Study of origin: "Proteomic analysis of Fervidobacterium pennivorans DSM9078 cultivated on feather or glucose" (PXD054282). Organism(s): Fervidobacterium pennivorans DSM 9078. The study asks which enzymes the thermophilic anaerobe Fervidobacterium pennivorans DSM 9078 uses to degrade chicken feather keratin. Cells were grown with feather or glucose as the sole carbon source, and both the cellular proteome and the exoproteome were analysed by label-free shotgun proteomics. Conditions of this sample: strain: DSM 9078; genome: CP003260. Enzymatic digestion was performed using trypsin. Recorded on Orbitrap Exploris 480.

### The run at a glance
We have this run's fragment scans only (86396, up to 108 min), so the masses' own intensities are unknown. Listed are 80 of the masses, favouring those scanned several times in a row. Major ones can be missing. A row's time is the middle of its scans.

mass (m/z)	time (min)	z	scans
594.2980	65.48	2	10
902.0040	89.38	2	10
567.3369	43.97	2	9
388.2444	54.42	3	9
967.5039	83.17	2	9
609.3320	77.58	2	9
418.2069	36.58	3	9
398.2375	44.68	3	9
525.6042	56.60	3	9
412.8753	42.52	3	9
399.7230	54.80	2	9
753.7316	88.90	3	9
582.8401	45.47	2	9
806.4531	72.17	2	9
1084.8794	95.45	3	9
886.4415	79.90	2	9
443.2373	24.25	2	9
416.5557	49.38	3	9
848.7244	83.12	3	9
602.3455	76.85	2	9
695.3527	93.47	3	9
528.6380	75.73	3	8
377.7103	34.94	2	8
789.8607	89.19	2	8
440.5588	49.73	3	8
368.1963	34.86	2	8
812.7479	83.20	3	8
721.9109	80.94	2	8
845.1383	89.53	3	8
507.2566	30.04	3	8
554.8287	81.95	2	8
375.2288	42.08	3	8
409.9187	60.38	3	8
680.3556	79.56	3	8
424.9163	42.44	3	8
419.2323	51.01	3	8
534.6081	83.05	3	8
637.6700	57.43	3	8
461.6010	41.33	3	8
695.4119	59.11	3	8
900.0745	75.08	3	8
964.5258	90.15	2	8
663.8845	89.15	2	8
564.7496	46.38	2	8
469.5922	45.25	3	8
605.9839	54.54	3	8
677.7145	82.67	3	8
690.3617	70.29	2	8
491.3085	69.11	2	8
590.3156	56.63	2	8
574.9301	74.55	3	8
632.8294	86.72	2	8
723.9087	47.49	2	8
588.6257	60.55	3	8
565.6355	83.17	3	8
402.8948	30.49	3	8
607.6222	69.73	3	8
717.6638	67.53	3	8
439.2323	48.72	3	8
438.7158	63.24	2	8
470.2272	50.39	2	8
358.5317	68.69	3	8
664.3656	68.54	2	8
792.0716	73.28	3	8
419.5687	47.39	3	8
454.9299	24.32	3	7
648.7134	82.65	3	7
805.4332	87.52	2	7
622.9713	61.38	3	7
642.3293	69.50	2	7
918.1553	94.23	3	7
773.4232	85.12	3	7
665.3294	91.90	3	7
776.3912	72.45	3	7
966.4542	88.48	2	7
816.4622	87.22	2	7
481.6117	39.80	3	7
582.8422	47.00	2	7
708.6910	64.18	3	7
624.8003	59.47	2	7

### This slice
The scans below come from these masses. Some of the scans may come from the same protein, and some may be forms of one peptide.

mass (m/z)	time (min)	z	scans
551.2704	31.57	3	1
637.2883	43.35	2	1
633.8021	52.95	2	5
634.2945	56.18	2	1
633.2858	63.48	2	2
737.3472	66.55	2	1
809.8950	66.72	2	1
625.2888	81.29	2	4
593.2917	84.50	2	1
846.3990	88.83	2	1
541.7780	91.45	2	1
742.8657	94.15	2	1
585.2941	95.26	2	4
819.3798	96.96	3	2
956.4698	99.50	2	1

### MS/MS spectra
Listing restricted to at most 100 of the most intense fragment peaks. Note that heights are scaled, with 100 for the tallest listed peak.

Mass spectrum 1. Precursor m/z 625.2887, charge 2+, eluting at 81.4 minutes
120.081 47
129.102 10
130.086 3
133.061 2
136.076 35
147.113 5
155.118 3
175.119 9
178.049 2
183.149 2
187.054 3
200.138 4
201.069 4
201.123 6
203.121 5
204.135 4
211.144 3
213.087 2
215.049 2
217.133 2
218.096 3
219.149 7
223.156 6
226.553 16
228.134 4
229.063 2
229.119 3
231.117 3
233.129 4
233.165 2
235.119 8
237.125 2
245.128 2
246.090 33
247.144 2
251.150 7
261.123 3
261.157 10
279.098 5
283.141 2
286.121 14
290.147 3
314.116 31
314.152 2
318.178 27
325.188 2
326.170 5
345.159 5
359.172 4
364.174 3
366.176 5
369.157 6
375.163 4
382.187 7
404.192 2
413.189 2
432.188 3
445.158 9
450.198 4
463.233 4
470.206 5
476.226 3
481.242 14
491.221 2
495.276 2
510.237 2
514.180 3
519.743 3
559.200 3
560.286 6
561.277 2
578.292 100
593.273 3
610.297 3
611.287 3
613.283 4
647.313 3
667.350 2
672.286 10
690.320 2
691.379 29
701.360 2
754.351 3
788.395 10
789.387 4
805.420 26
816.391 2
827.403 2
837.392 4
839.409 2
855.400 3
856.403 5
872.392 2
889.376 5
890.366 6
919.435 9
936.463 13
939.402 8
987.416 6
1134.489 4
Peptide call: C[Pyro-carbamidomethyl]AVMNLPYGGGK (confidence 0.75); alternatively something else (confidence 0.25)
Assigned peaks:
y1: 147.113
y2: 204.135
y3: 261.157
y4: 318.178
y5: 481.242
y6: 578.292
y7: 691.379
y8: 805.420
y9: 936.463
b2: 215.049
b3: 314.116
b4: 445.158
b5: 559.200
b6: 672.286
y1-H2O: 129.102
y1-NH3: 130.086
y8-NH3: 788.395
y9-NH3: 919.435
a2: 187.054
a3: 286.121
internal LP-CO: 183.149
internal NL-CO: 200.138
internal VM-CO: 203.121
internal LP: 211.144
internal MN-CO: 218.096
internal NL: 228.134
internal VM: 231.117
internal PY-CO: 233.129
internal MN: 246.090
internal PY: 261.123
internal NLP: 325.188
internal VMN: 345.159
internal MNL: 359.172
internal PYGGG: 432.188
immonium Y: 136.076

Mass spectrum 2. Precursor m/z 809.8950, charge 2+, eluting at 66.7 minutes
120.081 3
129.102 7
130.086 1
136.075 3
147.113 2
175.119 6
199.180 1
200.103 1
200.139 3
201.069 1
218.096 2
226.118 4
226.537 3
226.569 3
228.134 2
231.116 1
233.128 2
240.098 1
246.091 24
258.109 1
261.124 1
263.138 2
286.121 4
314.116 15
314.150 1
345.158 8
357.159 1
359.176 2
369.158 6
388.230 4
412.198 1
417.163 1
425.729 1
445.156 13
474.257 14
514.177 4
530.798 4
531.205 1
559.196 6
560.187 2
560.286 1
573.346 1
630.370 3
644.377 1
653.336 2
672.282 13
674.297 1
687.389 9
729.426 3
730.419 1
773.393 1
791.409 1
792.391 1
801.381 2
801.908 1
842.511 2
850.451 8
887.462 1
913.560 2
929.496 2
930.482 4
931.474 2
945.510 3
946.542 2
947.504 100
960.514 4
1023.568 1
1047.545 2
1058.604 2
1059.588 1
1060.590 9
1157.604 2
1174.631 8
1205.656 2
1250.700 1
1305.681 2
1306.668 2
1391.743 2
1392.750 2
Peptide call: C[Pyro-carbamidomethyl]AVMNLPYGGGKGGVR (confidence 0.70); alternatively something else (confidence 0.30)
Assigned peaks:
y1: 175.119
y4: 388.230
y6: 573.346
y7: 630.370
y8: 687.389
y9: 850.451
y9^2: 425.729
y10: 947.504
y10^2: 474.257
y11: 1060.590
y11^2: 530.798
y12: 1174.631
y13: 1305.681
y13^2: 653.336
b3: 314.116
b4: 445.156
b5: 559.196
b6: 672.282
y10-NH3: 930.482
y12-NH3: 1157.604
a3: 286.121
a4: 417.163
a5: 531.205
precursor-NH3^2: 801.381
internal NL-CO: 200.139
internal MN-CO: 218.096
internal NL: 228.134
internal VM: 231.116
internal PY-CO: 233.128
internal MN: 246.091
internal PY: 261.124
internal VMN: 345.158
internal MNL: 359.176
internal PYGGGK: 560.286
immonium Y: 136.075

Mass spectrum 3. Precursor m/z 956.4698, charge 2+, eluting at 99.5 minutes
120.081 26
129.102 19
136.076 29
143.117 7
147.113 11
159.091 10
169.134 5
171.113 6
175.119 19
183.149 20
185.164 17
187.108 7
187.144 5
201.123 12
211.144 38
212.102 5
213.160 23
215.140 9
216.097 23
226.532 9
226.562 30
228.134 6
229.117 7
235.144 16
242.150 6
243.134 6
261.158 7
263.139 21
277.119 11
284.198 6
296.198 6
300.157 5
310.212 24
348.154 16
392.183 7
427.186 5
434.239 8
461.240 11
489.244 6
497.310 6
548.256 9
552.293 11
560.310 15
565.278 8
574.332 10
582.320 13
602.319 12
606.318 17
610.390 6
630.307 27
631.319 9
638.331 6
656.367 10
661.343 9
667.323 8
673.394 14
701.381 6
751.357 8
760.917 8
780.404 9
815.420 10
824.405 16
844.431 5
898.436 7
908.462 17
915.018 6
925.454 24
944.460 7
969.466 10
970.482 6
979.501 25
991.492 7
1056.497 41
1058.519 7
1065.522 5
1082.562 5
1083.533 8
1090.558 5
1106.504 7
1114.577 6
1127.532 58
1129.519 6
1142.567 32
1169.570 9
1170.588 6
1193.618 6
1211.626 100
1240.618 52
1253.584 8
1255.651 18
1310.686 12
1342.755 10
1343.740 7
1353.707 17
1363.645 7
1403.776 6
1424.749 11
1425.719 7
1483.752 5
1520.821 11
Peptide call: TNLDEVASLAFWMTWK (confidence 0.99)
Assigned peaks:
y1: 147.113
y3: 434.239
y4: 565.278
y5: 751.357
y6: 898.436
y7: 969.466
y8: 1082.562
y9: 1169.570
y10: 1240.618
b2: 216.097
y1-H2O: 129.102
y4-NH3: 548.256
y8-NH3: 1065.522
y11-H2O^2: 661.343
b4-NH3: 427.186
b9-H2O: 925.454
immonium F: 120.081
immonium W: 159.091

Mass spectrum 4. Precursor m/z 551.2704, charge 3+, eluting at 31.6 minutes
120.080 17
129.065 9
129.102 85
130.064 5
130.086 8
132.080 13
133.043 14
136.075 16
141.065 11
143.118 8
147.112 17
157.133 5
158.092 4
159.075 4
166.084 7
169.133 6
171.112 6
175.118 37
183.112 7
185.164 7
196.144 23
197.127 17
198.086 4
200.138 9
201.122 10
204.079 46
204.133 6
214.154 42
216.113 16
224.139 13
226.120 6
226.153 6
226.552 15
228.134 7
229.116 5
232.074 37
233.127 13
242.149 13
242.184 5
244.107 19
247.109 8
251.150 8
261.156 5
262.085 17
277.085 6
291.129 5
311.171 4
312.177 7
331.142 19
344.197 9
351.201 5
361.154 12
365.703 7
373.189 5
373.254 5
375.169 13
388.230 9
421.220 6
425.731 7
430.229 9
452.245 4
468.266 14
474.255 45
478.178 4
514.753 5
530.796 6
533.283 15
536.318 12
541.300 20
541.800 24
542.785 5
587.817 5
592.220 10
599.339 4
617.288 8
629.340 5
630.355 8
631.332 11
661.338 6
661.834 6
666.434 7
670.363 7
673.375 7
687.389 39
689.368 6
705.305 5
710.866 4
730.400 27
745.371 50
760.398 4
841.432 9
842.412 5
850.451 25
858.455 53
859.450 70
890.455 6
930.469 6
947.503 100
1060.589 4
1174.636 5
Peptide call: C[Carbamidomethyl]AVM[Oxidation]NLPYGGGKGGVR (confidence 0.99)
Assigned peaks:
y1: 175.118
y4: 388.230
y8: 687.389
y8^2: 344.197
y9: 850.451
y9^2: 425.731
y10: 947.503
y10^2: 474.255
y11: 1060.589
y11^2: 530.796
y12: 1174.636
y12^2: 587.817
y13^2: 661.338
y14^2: 710.866
b2: 232.074
b3: 331.142
b4: 478.178
b5: 592.220
b6: 705.305
y1-NH3: 158.092
y8-NH3: 670.363
y10-NH3: 930.469
y13-CH4SO^2: 629.340
a1: 133.043
a2: 204.079
internal VM[Oxidation]N: 361.154
internal M[Oxidation]NL: 375.169
immonium Y: 136.075
y13^2 M+1: 661.834

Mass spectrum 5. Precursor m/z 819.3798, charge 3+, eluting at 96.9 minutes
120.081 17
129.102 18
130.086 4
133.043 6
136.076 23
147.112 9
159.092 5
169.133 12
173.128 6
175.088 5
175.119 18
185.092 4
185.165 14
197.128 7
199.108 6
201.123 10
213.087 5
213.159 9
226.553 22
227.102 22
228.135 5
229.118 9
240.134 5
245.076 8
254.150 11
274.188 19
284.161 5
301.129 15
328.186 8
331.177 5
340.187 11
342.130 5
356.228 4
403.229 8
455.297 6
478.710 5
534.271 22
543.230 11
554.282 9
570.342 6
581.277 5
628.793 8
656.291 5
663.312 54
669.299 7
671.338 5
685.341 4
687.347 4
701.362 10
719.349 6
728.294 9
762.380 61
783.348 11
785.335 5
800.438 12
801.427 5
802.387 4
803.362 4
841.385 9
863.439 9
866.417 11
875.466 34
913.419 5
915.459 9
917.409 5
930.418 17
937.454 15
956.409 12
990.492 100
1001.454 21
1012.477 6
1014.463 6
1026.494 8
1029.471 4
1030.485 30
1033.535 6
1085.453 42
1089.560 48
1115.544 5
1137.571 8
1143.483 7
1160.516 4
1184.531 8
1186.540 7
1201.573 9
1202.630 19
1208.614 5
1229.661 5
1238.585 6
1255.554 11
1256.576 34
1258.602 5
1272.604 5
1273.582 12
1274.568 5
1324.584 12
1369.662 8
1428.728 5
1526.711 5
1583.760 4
Peptide call: YHPDTNLDEVASLAFWM[Dioxidation]TWK (confidence 0.35); alternatively YHPDTNLDEVASLAFWMTW[Dioxidation]K (confidence 0.25); alternatively YHPDTNLDEVASLAFW[Dioxidation]MTWK (confidence 0.25)
Assigned peaks (best match):
y1: 147.112
y5: 783.348
y6: 930.418
y7: 1001.454
y9: 1201.573
y10: 1272.604
b2: 301.129
b6: 728.294
b7: 841.385
b8: 956.409
b8^2: 478.710
b9: 1085.453
b9^2: 543.230
b10: 1184.531
b11: 1255.554
b14: 1526.711
y1-H2O: 129.102
y1-NH3: 130.086
y15-NH3^2: 913.419
b12-H2O: 1324.584
internal PDTNLD: 656.291
immonium F: 120.081
immonium Y: 136.076
immonium W: 159.092

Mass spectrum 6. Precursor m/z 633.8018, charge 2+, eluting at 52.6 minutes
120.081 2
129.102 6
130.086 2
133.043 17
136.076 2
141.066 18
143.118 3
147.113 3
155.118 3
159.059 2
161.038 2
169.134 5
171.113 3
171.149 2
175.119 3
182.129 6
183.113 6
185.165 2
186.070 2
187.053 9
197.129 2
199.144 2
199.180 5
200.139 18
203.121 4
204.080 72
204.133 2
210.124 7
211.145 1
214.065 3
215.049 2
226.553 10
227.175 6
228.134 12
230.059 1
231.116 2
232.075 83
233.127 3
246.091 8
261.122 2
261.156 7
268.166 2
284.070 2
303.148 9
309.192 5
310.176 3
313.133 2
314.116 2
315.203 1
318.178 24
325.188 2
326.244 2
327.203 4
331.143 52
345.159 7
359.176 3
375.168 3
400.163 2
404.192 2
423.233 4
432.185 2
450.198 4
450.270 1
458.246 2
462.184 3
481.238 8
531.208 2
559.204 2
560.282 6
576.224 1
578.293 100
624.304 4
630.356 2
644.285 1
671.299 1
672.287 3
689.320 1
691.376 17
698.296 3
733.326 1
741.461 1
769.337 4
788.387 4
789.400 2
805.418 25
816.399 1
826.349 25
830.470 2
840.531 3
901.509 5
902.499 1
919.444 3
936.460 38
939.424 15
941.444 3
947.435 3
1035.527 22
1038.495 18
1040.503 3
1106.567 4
Peptide call: C[Carbamidomethyl]AVMNLPYGGGK (confidence 0.99)
Assigned peaks:
y1: 147.113
y2: 204.133
y3: 261.156
y4: 318.178
y5: 481.238
y6: 578.293
y7: 691.376
y8: 805.418
y9: 936.460
y10: 1035.527
y11: 1106.567
b2: 232.075
b3: 331.143
b4: 462.184
b5: 576.224
y1-H2O: 129.102
y1-NH3: 130.086
y8-NH3: 788.387
b2-H2O: 214.065
b3-H2O: 313.133
b5-NH3: 559.204
b6-H2O: 671.299
b6-NH3: 672.287
b7-NH3: 769.337
a1: 133.043
a2: 204.080
a3: 303.148
internal AV-CO: 143.118
internal AV: 171.113
internal VM-CO: 203.121
internal LP: 211.145
internal VM: 231.116
internal PY-CO: 233.127
internal MN: 246.091
internal PY: 261.122
internal NLP: 325.188
internal VMN: 345.159
internal MNL: 359.176
internal PYGG: 375.168
internal PYGGG: 432.185
internal VMNL: 458.246
immonium Y: 136.076
Probably co-isolated: QVVLGAC[Carbamidomethyl]DTFR (2+, m/z 633.32): y1 175.119, b2 228.134, b3 327.203, y3 423.233, y5 698.296, y7 826.349

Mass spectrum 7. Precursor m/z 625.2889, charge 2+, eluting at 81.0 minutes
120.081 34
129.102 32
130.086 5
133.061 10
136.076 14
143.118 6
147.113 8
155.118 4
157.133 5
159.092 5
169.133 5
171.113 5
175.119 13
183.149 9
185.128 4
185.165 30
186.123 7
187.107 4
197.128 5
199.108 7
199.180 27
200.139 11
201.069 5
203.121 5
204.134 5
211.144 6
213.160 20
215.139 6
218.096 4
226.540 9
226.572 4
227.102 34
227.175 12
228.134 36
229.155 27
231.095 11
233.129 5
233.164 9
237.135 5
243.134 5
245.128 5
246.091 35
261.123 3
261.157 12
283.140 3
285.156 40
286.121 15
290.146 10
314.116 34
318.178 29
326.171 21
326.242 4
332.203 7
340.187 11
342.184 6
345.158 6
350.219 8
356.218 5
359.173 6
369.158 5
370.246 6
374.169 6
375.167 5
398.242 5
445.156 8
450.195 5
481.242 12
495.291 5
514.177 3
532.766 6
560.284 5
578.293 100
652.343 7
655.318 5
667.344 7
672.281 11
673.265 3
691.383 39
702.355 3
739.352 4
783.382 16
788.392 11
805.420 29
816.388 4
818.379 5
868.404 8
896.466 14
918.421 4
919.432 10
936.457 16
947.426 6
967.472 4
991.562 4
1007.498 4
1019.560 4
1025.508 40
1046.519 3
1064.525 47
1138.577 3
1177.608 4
Against scan 6, this peptide measures about 17.03 Da lighter. The peaks in common include scan 6's y2, y3, y4, y5, y6, y7, y8 and y9. Shifted by that mass: that scan's b3 to 314.116, b4 to 445.156.
Peptide call: C[Pyro-carbamidomethyl]AVMNLPYGGGK (confidence 0.70); alternatively something else (confidence 0.30)
Assigned peaks:
y1: 147.113
y2: 204.134
y3: 261.157
y4: 318.178
y5: 481.242
y6: 578.293
y7: 691.383
y8: 805.420
y9: 936.457
b3: 314.116
b4: 445.156
b6: 672.281
y1-H2O: 129.102
y1-NH3: 130.086
y2-H2O: 186.123
y2-NH3: 187.107
y8-NH3: 788.392
y9-NH3: 919.432
a3: 286.121
internal VMN: 345.158
internal MNL: 359.173
internal PYGG: 375.167
immonium Y: 136.076

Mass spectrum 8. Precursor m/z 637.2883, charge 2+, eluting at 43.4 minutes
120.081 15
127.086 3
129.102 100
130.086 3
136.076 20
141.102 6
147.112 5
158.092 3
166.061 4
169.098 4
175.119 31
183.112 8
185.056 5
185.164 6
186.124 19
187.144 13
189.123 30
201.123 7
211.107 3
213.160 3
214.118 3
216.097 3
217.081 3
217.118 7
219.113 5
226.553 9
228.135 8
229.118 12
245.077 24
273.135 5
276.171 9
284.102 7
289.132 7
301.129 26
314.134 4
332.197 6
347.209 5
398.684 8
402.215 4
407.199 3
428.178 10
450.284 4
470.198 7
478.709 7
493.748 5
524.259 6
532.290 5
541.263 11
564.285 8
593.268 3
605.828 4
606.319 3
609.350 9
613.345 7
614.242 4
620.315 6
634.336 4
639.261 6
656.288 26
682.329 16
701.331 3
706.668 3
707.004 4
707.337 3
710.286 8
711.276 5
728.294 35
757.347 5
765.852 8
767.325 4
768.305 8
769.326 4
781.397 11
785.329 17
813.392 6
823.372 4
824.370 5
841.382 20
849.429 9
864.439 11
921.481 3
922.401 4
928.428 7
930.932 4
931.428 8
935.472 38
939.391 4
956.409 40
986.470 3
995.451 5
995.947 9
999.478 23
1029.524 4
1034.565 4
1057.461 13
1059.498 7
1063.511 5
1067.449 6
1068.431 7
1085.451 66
Peptide call: YHPDTNLDEVA (confidence 0.99)
Assigned peaks:
y2: 189.123
b2: 301.129
b6: 728.294
b7: 841.382
b8: 956.409
b8^2: 478.709
b9: 1085.451
b6-H2O: 710.286
b6-NH3: 711.276
b7-H2O: 823.372
b8-NH3: 939.391
b8-NH3^2: 470.198
b9-H2O: 1067.449
b9-NH3: 1068.431
a2: 273.135
a7: 813.392
a9: 1057.461
internal PDT: 314.134
internal PDTN: 428.178
internal PDTNL: 541.263
internal PDTNLD: 656.288
immonium Y: 136.076

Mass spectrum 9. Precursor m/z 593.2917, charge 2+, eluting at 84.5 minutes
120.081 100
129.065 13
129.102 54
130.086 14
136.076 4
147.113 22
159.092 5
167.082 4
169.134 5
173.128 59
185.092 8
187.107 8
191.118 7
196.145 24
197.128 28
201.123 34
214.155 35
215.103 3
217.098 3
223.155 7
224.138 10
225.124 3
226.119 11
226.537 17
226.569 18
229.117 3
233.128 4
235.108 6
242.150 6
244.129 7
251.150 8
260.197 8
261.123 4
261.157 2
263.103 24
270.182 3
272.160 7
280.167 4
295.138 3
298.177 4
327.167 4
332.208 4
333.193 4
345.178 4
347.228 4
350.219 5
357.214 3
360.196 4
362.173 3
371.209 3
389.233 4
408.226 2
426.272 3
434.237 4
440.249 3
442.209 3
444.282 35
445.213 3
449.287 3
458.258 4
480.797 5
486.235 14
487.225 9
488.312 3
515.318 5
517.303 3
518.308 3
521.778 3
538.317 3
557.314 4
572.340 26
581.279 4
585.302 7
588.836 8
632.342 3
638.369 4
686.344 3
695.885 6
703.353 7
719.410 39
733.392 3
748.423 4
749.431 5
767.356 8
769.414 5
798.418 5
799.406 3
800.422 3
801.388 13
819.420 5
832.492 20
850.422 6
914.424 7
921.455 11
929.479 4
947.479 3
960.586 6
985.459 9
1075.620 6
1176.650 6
Peptide call: SLAFWM[Oxidation]TWK (confidence 0.95)
Assigned peaks:
y1: 147.113
y2: 333.193
y3: 434.237
y4: 581.279
y5: 767.356
y6: 914.424
y7: 985.459
b2: 201.123
b3: 272.160
y1-H2O: 129.102
y1-NH3: 130.086
y5-CH4SO: 703.353
y6-CH4SO: 850.422
a2: 173.128
immonium F: 120.081
immonium W: 159.092

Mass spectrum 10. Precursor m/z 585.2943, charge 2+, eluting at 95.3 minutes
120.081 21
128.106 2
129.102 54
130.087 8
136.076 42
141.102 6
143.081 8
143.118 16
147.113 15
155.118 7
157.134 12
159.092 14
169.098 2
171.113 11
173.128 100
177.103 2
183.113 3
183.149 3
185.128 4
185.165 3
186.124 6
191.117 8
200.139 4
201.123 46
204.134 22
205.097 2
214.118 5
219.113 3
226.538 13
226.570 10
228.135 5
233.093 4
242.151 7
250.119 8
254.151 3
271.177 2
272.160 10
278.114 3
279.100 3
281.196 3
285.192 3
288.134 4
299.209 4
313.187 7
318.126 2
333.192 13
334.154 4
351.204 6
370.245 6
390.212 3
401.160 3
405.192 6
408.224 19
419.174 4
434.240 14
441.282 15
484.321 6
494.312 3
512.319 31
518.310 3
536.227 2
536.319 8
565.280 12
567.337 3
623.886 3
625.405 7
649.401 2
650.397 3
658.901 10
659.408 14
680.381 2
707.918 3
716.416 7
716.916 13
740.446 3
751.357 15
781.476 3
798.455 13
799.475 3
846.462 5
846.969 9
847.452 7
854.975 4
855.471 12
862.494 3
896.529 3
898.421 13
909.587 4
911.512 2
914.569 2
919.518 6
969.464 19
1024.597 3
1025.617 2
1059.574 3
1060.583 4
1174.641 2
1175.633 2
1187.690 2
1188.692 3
Relative to scan 9, the neutral mass is about 15.99 Da lighter. The peaks in common include that scan's b2, b3, y1, y2 and y3. Shifted by that mass: that scan's y4 to 565.280, y5 to 751.357, y6 to 898.421, y7 to 969.464.
Peptide call: SLAFWMTWK (confidence 0.99)
Assigned peaks:
y1: 147.113
y2: 333.192
y3: 434.240
y4: 565.280
y5: 751.357
y6: 898.421
y7: 969.464
b2: 201.123
b3: 272.160
y1-H2O: 129.102
y1-NH3: 130.087
b2-H2O: 183.113
b3-H2O: 254.151
a2: 173.128
internal AFW: 405.192
internal WMT: 419.174
immonium F: 120.081
immonium W: 159.092

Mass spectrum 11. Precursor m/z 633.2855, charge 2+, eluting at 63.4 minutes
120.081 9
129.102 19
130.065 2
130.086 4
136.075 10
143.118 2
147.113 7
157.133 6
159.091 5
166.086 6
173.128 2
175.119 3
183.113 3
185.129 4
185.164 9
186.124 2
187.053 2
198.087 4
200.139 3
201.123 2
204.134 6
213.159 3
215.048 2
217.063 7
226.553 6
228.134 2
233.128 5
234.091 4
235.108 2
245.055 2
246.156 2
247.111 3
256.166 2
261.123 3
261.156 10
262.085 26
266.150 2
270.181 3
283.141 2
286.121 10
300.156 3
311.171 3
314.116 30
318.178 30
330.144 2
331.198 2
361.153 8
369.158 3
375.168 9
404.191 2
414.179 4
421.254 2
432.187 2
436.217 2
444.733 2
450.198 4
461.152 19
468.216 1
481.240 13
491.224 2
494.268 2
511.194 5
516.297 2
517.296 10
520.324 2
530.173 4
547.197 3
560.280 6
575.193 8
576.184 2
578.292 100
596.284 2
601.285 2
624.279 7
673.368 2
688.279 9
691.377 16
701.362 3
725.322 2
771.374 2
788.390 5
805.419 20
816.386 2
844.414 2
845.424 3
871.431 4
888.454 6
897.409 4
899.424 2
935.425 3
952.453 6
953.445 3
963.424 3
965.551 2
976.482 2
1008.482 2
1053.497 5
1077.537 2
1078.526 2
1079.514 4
Compared with scan 6, the neutral mass is about 1.03 Da lighter. Shared peaks include scan 6's y1, y2, y3, y4, y5, y6, y7 and y8. Moved by the same mass: that scan's b4 to 461.152, b5 to 575.193.
Peptide call: C[Pyro-carbamidomethyl]AVM[Oxidation]NLPYGGGK (confidence 0.75); alternatively something else (confidence 0.25)
Assigned peaks:
y1: 147.113
y2: 204.134
y3: 261.156
y4: 318.178
y5: 481.240
y6: 578.292
y7: 691.377
y8: 805.419
y9: 952.453
b2: 215.048
b3: 314.116
b4: 461.152
b5: 575.193
b6: 688.279
y1-H2O: 129.102
y1-NH3: 130.086
y2-H2O: 186.124
y8-NH3: 788.390
y9-CH4SO: 888.454
y9-NH3: 935.425
y9-NH3^2: 468.216
b5-CH4SO: 511.194
a2: 187.053
a3: 286.121
a5: 547.197
precursor-CH4SO^2: 601.285
precursor-H2O^2: 624.279
internal NL-CO: 200.139
internal NL: 228.134
internal PY-CO: 233.128
internal M[Oxidation]N-CO: 234.091
internal VM[Oxidation]: 247.111
internal PY: 261.123
internal M[Oxidation]N: 262.085
internal VM[Oxidation]N: 361.153
internal M[Oxidation]NL: 375.168
internal AVM[Oxidation]N: 432.187
immonium Y: 136.075

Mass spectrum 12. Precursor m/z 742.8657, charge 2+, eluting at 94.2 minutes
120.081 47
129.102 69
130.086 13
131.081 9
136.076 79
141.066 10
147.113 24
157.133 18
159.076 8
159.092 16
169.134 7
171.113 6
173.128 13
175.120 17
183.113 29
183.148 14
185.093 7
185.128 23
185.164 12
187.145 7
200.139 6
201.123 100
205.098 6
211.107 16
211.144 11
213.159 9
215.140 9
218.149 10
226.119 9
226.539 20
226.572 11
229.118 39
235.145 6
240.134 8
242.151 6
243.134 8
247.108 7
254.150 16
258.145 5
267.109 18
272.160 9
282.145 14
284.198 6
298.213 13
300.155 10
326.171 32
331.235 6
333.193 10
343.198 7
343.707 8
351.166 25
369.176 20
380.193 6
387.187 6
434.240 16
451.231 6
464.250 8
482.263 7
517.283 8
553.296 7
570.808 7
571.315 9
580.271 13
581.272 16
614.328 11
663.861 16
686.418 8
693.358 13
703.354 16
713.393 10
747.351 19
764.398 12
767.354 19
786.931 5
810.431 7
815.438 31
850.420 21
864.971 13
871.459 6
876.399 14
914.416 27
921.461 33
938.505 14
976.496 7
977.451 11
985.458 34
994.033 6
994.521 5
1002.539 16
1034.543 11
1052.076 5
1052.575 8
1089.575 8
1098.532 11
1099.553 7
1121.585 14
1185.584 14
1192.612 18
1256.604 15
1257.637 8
Relative to scan 9, the neutral mass is about 299.15 Da heavier. Recurring here: that scan's y1, y2, y3, y4, y5, y6 and y7. Shifted by that mass: that scan's b3 to 571.315 (b6 here).
Peptide call: EVASLAFWM[Oxidation]TWK (confidence 0.98)
Assigned peaks:
y1: 147.113
y2: 333.193
y3: 434.240
y4: 581.272
y5: 767.354
y6: 914.416
y7: 985.458
y8: 1098.532
y9: 1185.584
y10: 1256.604
b2: 229.118
b3: 300.155
b4: 387.187
b6: 571.315
y1-H2O: 129.102
y1-NH3: 130.086
y5-CH4SO: 703.354
y6-CH4SO: 850.420
y7-CH4SO: 921.461
y8-CH4SO: 1034.543
y10-CH4SO: 1192.612
b2-H2O: 211.107
b3-H2O: 282.145
b4-H2O: 369.176
b5-H2O: 482.263
b6-H2O: 553.296
a2: 201.123
a3: 272.160
internal VAS-H2O: 240.134
internal VAS: 258.145
internal ASLA: 343.198
immonium F: 120.081
immonium W: 159.092

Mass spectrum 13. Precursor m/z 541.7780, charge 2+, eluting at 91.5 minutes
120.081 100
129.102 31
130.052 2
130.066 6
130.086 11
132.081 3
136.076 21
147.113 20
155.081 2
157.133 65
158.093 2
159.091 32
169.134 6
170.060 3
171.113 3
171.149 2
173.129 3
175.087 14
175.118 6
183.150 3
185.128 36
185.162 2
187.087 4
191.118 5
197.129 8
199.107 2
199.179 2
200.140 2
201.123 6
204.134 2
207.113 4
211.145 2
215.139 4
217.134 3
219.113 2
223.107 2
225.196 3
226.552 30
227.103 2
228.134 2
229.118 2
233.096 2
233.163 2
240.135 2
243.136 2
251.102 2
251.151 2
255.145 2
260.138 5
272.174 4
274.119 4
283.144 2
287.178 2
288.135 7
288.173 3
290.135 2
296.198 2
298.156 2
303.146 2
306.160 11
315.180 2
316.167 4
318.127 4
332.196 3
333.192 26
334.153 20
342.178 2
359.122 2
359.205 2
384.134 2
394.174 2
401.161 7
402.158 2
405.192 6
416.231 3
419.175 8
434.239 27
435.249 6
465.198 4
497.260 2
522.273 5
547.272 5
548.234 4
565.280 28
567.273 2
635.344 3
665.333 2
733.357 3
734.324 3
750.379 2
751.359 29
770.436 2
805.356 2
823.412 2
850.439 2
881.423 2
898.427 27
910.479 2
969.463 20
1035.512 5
Relative to scan 10, the neutral mass is about 87.03 Da lighter. Shared peaks include scan 10's y1, y2, y3, y4, y5, y6 and y7. Moved by the same mass: scan 10's b3 to 185.128 (b2 here).
Peptide call: LAFWMTWK (confidence 0.99)
Assigned peaks:
y1: 147.113
y2: 333.192
y3: 434.239
y4: 565.280
y4^2: 283.144
y5: 751.359
y6: 898.427
y7: 969.463
b2: 185.128
b3: 332.196
y1-H2O: 129.102
y1-NH3: 130.086
y2-H2O: 315.180
y2-NH3: 316.167
y3-H2O: 416.231
y4-H2O: 547.272
a2: 157.133
internal AF-CO: 191.118
internal AF: 219.113
internal MT: 233.096
internal TW-CO: 260.138
internal TW: 288.135
internal FW-CO: 306.160
internal WM: 318.127
internal FW: 334.153
internal WMT-H2O: 401.161
internal AFW: 405.192
internal WMT: 419.175
internal FWM: 465.198
immonium F: 120.081
immonium W: 159.091

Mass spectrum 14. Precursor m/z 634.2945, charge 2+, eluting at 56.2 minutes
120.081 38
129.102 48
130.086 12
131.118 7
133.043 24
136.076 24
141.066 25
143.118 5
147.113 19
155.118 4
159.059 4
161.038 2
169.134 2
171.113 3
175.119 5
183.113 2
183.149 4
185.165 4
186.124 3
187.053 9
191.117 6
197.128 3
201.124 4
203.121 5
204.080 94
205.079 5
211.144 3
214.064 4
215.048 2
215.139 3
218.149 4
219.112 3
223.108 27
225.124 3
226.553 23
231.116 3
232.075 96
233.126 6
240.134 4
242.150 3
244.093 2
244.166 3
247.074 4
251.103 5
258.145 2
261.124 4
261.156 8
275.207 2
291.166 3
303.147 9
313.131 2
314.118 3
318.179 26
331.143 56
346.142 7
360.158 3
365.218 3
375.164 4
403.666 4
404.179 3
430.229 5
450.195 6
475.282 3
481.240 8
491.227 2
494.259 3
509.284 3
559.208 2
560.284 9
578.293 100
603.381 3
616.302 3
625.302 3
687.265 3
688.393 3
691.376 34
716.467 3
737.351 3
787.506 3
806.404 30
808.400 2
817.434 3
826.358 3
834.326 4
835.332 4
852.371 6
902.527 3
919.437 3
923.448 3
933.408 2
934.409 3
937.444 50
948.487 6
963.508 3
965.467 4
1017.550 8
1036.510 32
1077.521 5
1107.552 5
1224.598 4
Relative to scan 6, this peptide measures about 0.99 Da heavier. Recurring here: scan 6's b2, b3, y1, y3, y4, y5, y6 and y7. Moved by the same mass: scan 6's y8 to 806.404, y9 to 937.444, y10 to 1036.510, y11 to 1107.552.
Peptide call: C[Carbamidomethyl]AVMN[Deamidated]LPYGGGK (confidence 0.99)
Assigned peaks:
y1: 147.113
y3: 261.156
y4: 318.179
y5: 481.240
y6: 578.293
y7: 691.376
y8: 806.404
y9: 937.444
y10: 1036.510
y11: 1107.552
b2: 232.075
b3: 331.143
y1-H2O: 129.102
y1-NH3: 130.086
y2-H2O: 186.124
b2-H2O: 214.064
b3-H2O: 313.131
a1: 133.043
a2: 204.080
a3: 303.147
internal AV-CO: 143.118
internal AV: 171.113
internal LP-CO: 183.149
internal VM-CO: 203.121
internal LP: 211.144
internal VM: 231.116
internal PY-CO: 233.126
internal MN[Deamidated]: 247.074
internal PY: 261.124
internal VMN[Deamidated]: 346.142
internal MN[Deamidated]L: 360.158
internal PYGG: 375.164
immonium Y: 136.076

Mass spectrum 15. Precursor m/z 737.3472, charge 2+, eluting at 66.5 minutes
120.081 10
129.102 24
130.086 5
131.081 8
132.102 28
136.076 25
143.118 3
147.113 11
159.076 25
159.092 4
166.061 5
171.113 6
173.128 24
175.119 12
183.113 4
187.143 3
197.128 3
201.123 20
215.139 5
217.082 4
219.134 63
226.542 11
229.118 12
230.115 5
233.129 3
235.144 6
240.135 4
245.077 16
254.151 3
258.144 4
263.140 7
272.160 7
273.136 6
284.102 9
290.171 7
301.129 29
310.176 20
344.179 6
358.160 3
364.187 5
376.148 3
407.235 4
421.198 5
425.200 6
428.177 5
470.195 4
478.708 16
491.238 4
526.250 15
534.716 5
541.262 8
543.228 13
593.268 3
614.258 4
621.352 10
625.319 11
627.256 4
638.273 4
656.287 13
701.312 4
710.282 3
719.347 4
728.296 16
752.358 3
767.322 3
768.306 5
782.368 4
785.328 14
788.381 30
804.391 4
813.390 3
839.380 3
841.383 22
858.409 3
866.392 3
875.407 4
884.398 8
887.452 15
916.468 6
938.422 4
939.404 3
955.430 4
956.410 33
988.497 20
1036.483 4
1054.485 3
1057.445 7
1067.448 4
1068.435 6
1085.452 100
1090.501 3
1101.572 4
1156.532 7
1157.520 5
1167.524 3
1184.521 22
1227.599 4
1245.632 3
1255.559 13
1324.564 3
Relative to scan 8, the neutral mass is about 200.12 Da heavier. Shared peaks include scan 8's b2, b6, b7, b8, b8^2 and b9.
Peptide call: YHPDTNLDEVASL (confidence 0.99)
Assigned peaks:
y1: 132.102
y2: 219.134
y3: 290.171
b2: 301.129
b5: 614.258
b6: 728.296
b7: 841.383
b7^2: 421.198
b8: 956.410
b8^2: 478.708
b9: 1085.452
b9^2: 543.228
b10: 1184.521
b11: 1255.559
y2-H2O: 201.123
y3-H2O: 272.160
y11-NH3: 1156.532
b6-H2O: 710.282
b8-NH3^2: 470.195
b9-H2O: 1067.448
b9-NH3: 1068.435
b9-NH3^2: 534.716
a2: 273.136
a7: 813.390
internal AS-CO: 131.081
internal VA-CO: 143.118
internal AS: 159.076
internal VA: 171.113
internal DT: 217.082
internal LD: 229.118
internal VAS-H2O: 240.135
internal DE: 245.077
internal VAS: 258.144
internal LDE: 358.160
internal PDTN: 428.177
internal PDTNL: 541.262
internal PDTNLD: 656.287
immonium Y: 136.076

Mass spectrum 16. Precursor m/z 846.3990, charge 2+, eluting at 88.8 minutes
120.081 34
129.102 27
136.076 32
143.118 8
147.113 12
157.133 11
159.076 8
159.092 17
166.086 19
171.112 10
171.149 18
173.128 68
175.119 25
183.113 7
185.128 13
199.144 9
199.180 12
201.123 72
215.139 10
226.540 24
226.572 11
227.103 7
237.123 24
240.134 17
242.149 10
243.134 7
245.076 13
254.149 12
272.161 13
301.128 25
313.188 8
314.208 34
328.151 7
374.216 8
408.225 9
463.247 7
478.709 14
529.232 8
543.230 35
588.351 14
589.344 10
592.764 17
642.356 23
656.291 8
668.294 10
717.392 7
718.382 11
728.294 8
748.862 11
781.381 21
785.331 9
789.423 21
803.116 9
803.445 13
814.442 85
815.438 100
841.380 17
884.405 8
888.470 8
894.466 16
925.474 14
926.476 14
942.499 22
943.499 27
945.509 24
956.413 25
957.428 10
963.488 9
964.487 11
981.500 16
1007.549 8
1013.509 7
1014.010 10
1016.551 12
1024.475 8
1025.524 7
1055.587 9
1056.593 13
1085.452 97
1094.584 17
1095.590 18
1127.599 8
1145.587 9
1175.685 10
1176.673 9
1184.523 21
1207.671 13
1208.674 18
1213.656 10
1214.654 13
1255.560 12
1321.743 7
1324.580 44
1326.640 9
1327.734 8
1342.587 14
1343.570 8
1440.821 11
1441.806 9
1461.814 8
Relative to scan 15, this peptide measures about 218.10 Da heavier. Recurring here: scan 15's b6, b7, b8, b8^2, b9, b9^2, b10 and b11.
Peptide call: YHPDTNLDEVASLAF (confidence 0.99)
Assigned peaks:
y1: 166.086
y2: 237.123
y9: 964.487
b2: 301.128
b6: 728.294
b7: 841.380
b8: 956.413
b8^2: 478.709
b9: 1085.452
b9^2: 543.230
b10: 1184.523
b10^2: 592.764
b11: 1255.560
b12: 1342.587
y7-H2O: 718.382
b12-H2O: 1324.580
internal ASL-H2O: 254.149
internal ASL: 272.161
internal PDTNLD: 656.291
immonium F: 120.081
immonium Y: 136.076

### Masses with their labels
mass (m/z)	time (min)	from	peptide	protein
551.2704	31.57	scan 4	C[Carbamidomethyl]AVM[Oxidation]NLPYGGGKGGVR	Glutamate dehydrogenase (H9UD41)
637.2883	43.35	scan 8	YHPDTNLDEVA	Glutamate dehydrogenase (H9UD41)
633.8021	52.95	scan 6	C[Carbamidomethyl]AVMNLPYGGGK	Glutamate dehydrogenase (H9UD41)
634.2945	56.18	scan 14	C[Carbamidomethyl]AVMN[Deamidated]LPYGGGK	Glutamate dehydrogenase (H9UD41)
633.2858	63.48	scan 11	C[Pyro-carbamidomethyl]AVM[Oxidation]NLPYGGGK (uncertain)	Glutamate dehydrogenase (H9UD41), if the peptide is right
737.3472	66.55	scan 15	YHPDTNLDEVASL	Glutamate dehydrogenase (H9UD41)
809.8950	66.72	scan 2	C[Pyro-carbamidomethyl]AVMNLPYGGGKGGVR (uncertain)	Glutamate dehydrogenase (H9UD41), if the peptide is right
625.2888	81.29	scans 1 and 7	C[Pyro-carbamidomethyl]AVMNLPYGGGK (uncertain)	Glutamate dehydrogenase (H9UD41), if the peptide is right
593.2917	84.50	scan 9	SLAFWM[Oxidation]TWK	Glutamate dehydrogenase (H9UD41)
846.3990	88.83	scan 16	YHPDTNLDEVASLAF	Glutamate dehydrogenase (H9UD41)
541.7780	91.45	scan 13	LAFWMTWK	Glutamate dehydrogenase (H9UD41)
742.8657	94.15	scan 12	EVASLAFWM[Oxidation]TWK	Glutamate dehydrogenase (H9UD41)
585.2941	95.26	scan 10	SLAFWMTWK	Glutamate dehydrogenase (H9UD41)
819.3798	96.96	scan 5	YHPDTNLDEVASLAFWM[Dioxidation]TWK (site uncertain)	Glutamate dehydrogenase (H9UD41)
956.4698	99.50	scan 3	TNLDEVASLAFWMTWK	Glutamate dehydrogenase (H9UD41)

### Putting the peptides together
- Scans 3, 4, 5, 6, 8, 9, 10, 12, 13, 14, 15 and 16: 10 peptides of Glutamate dehydrogenase (Ferpe_1357, H9UD41). These scans cover residues 83-118 of its 427 residues. Scans 1, 2, 7 and 11 may belong here too.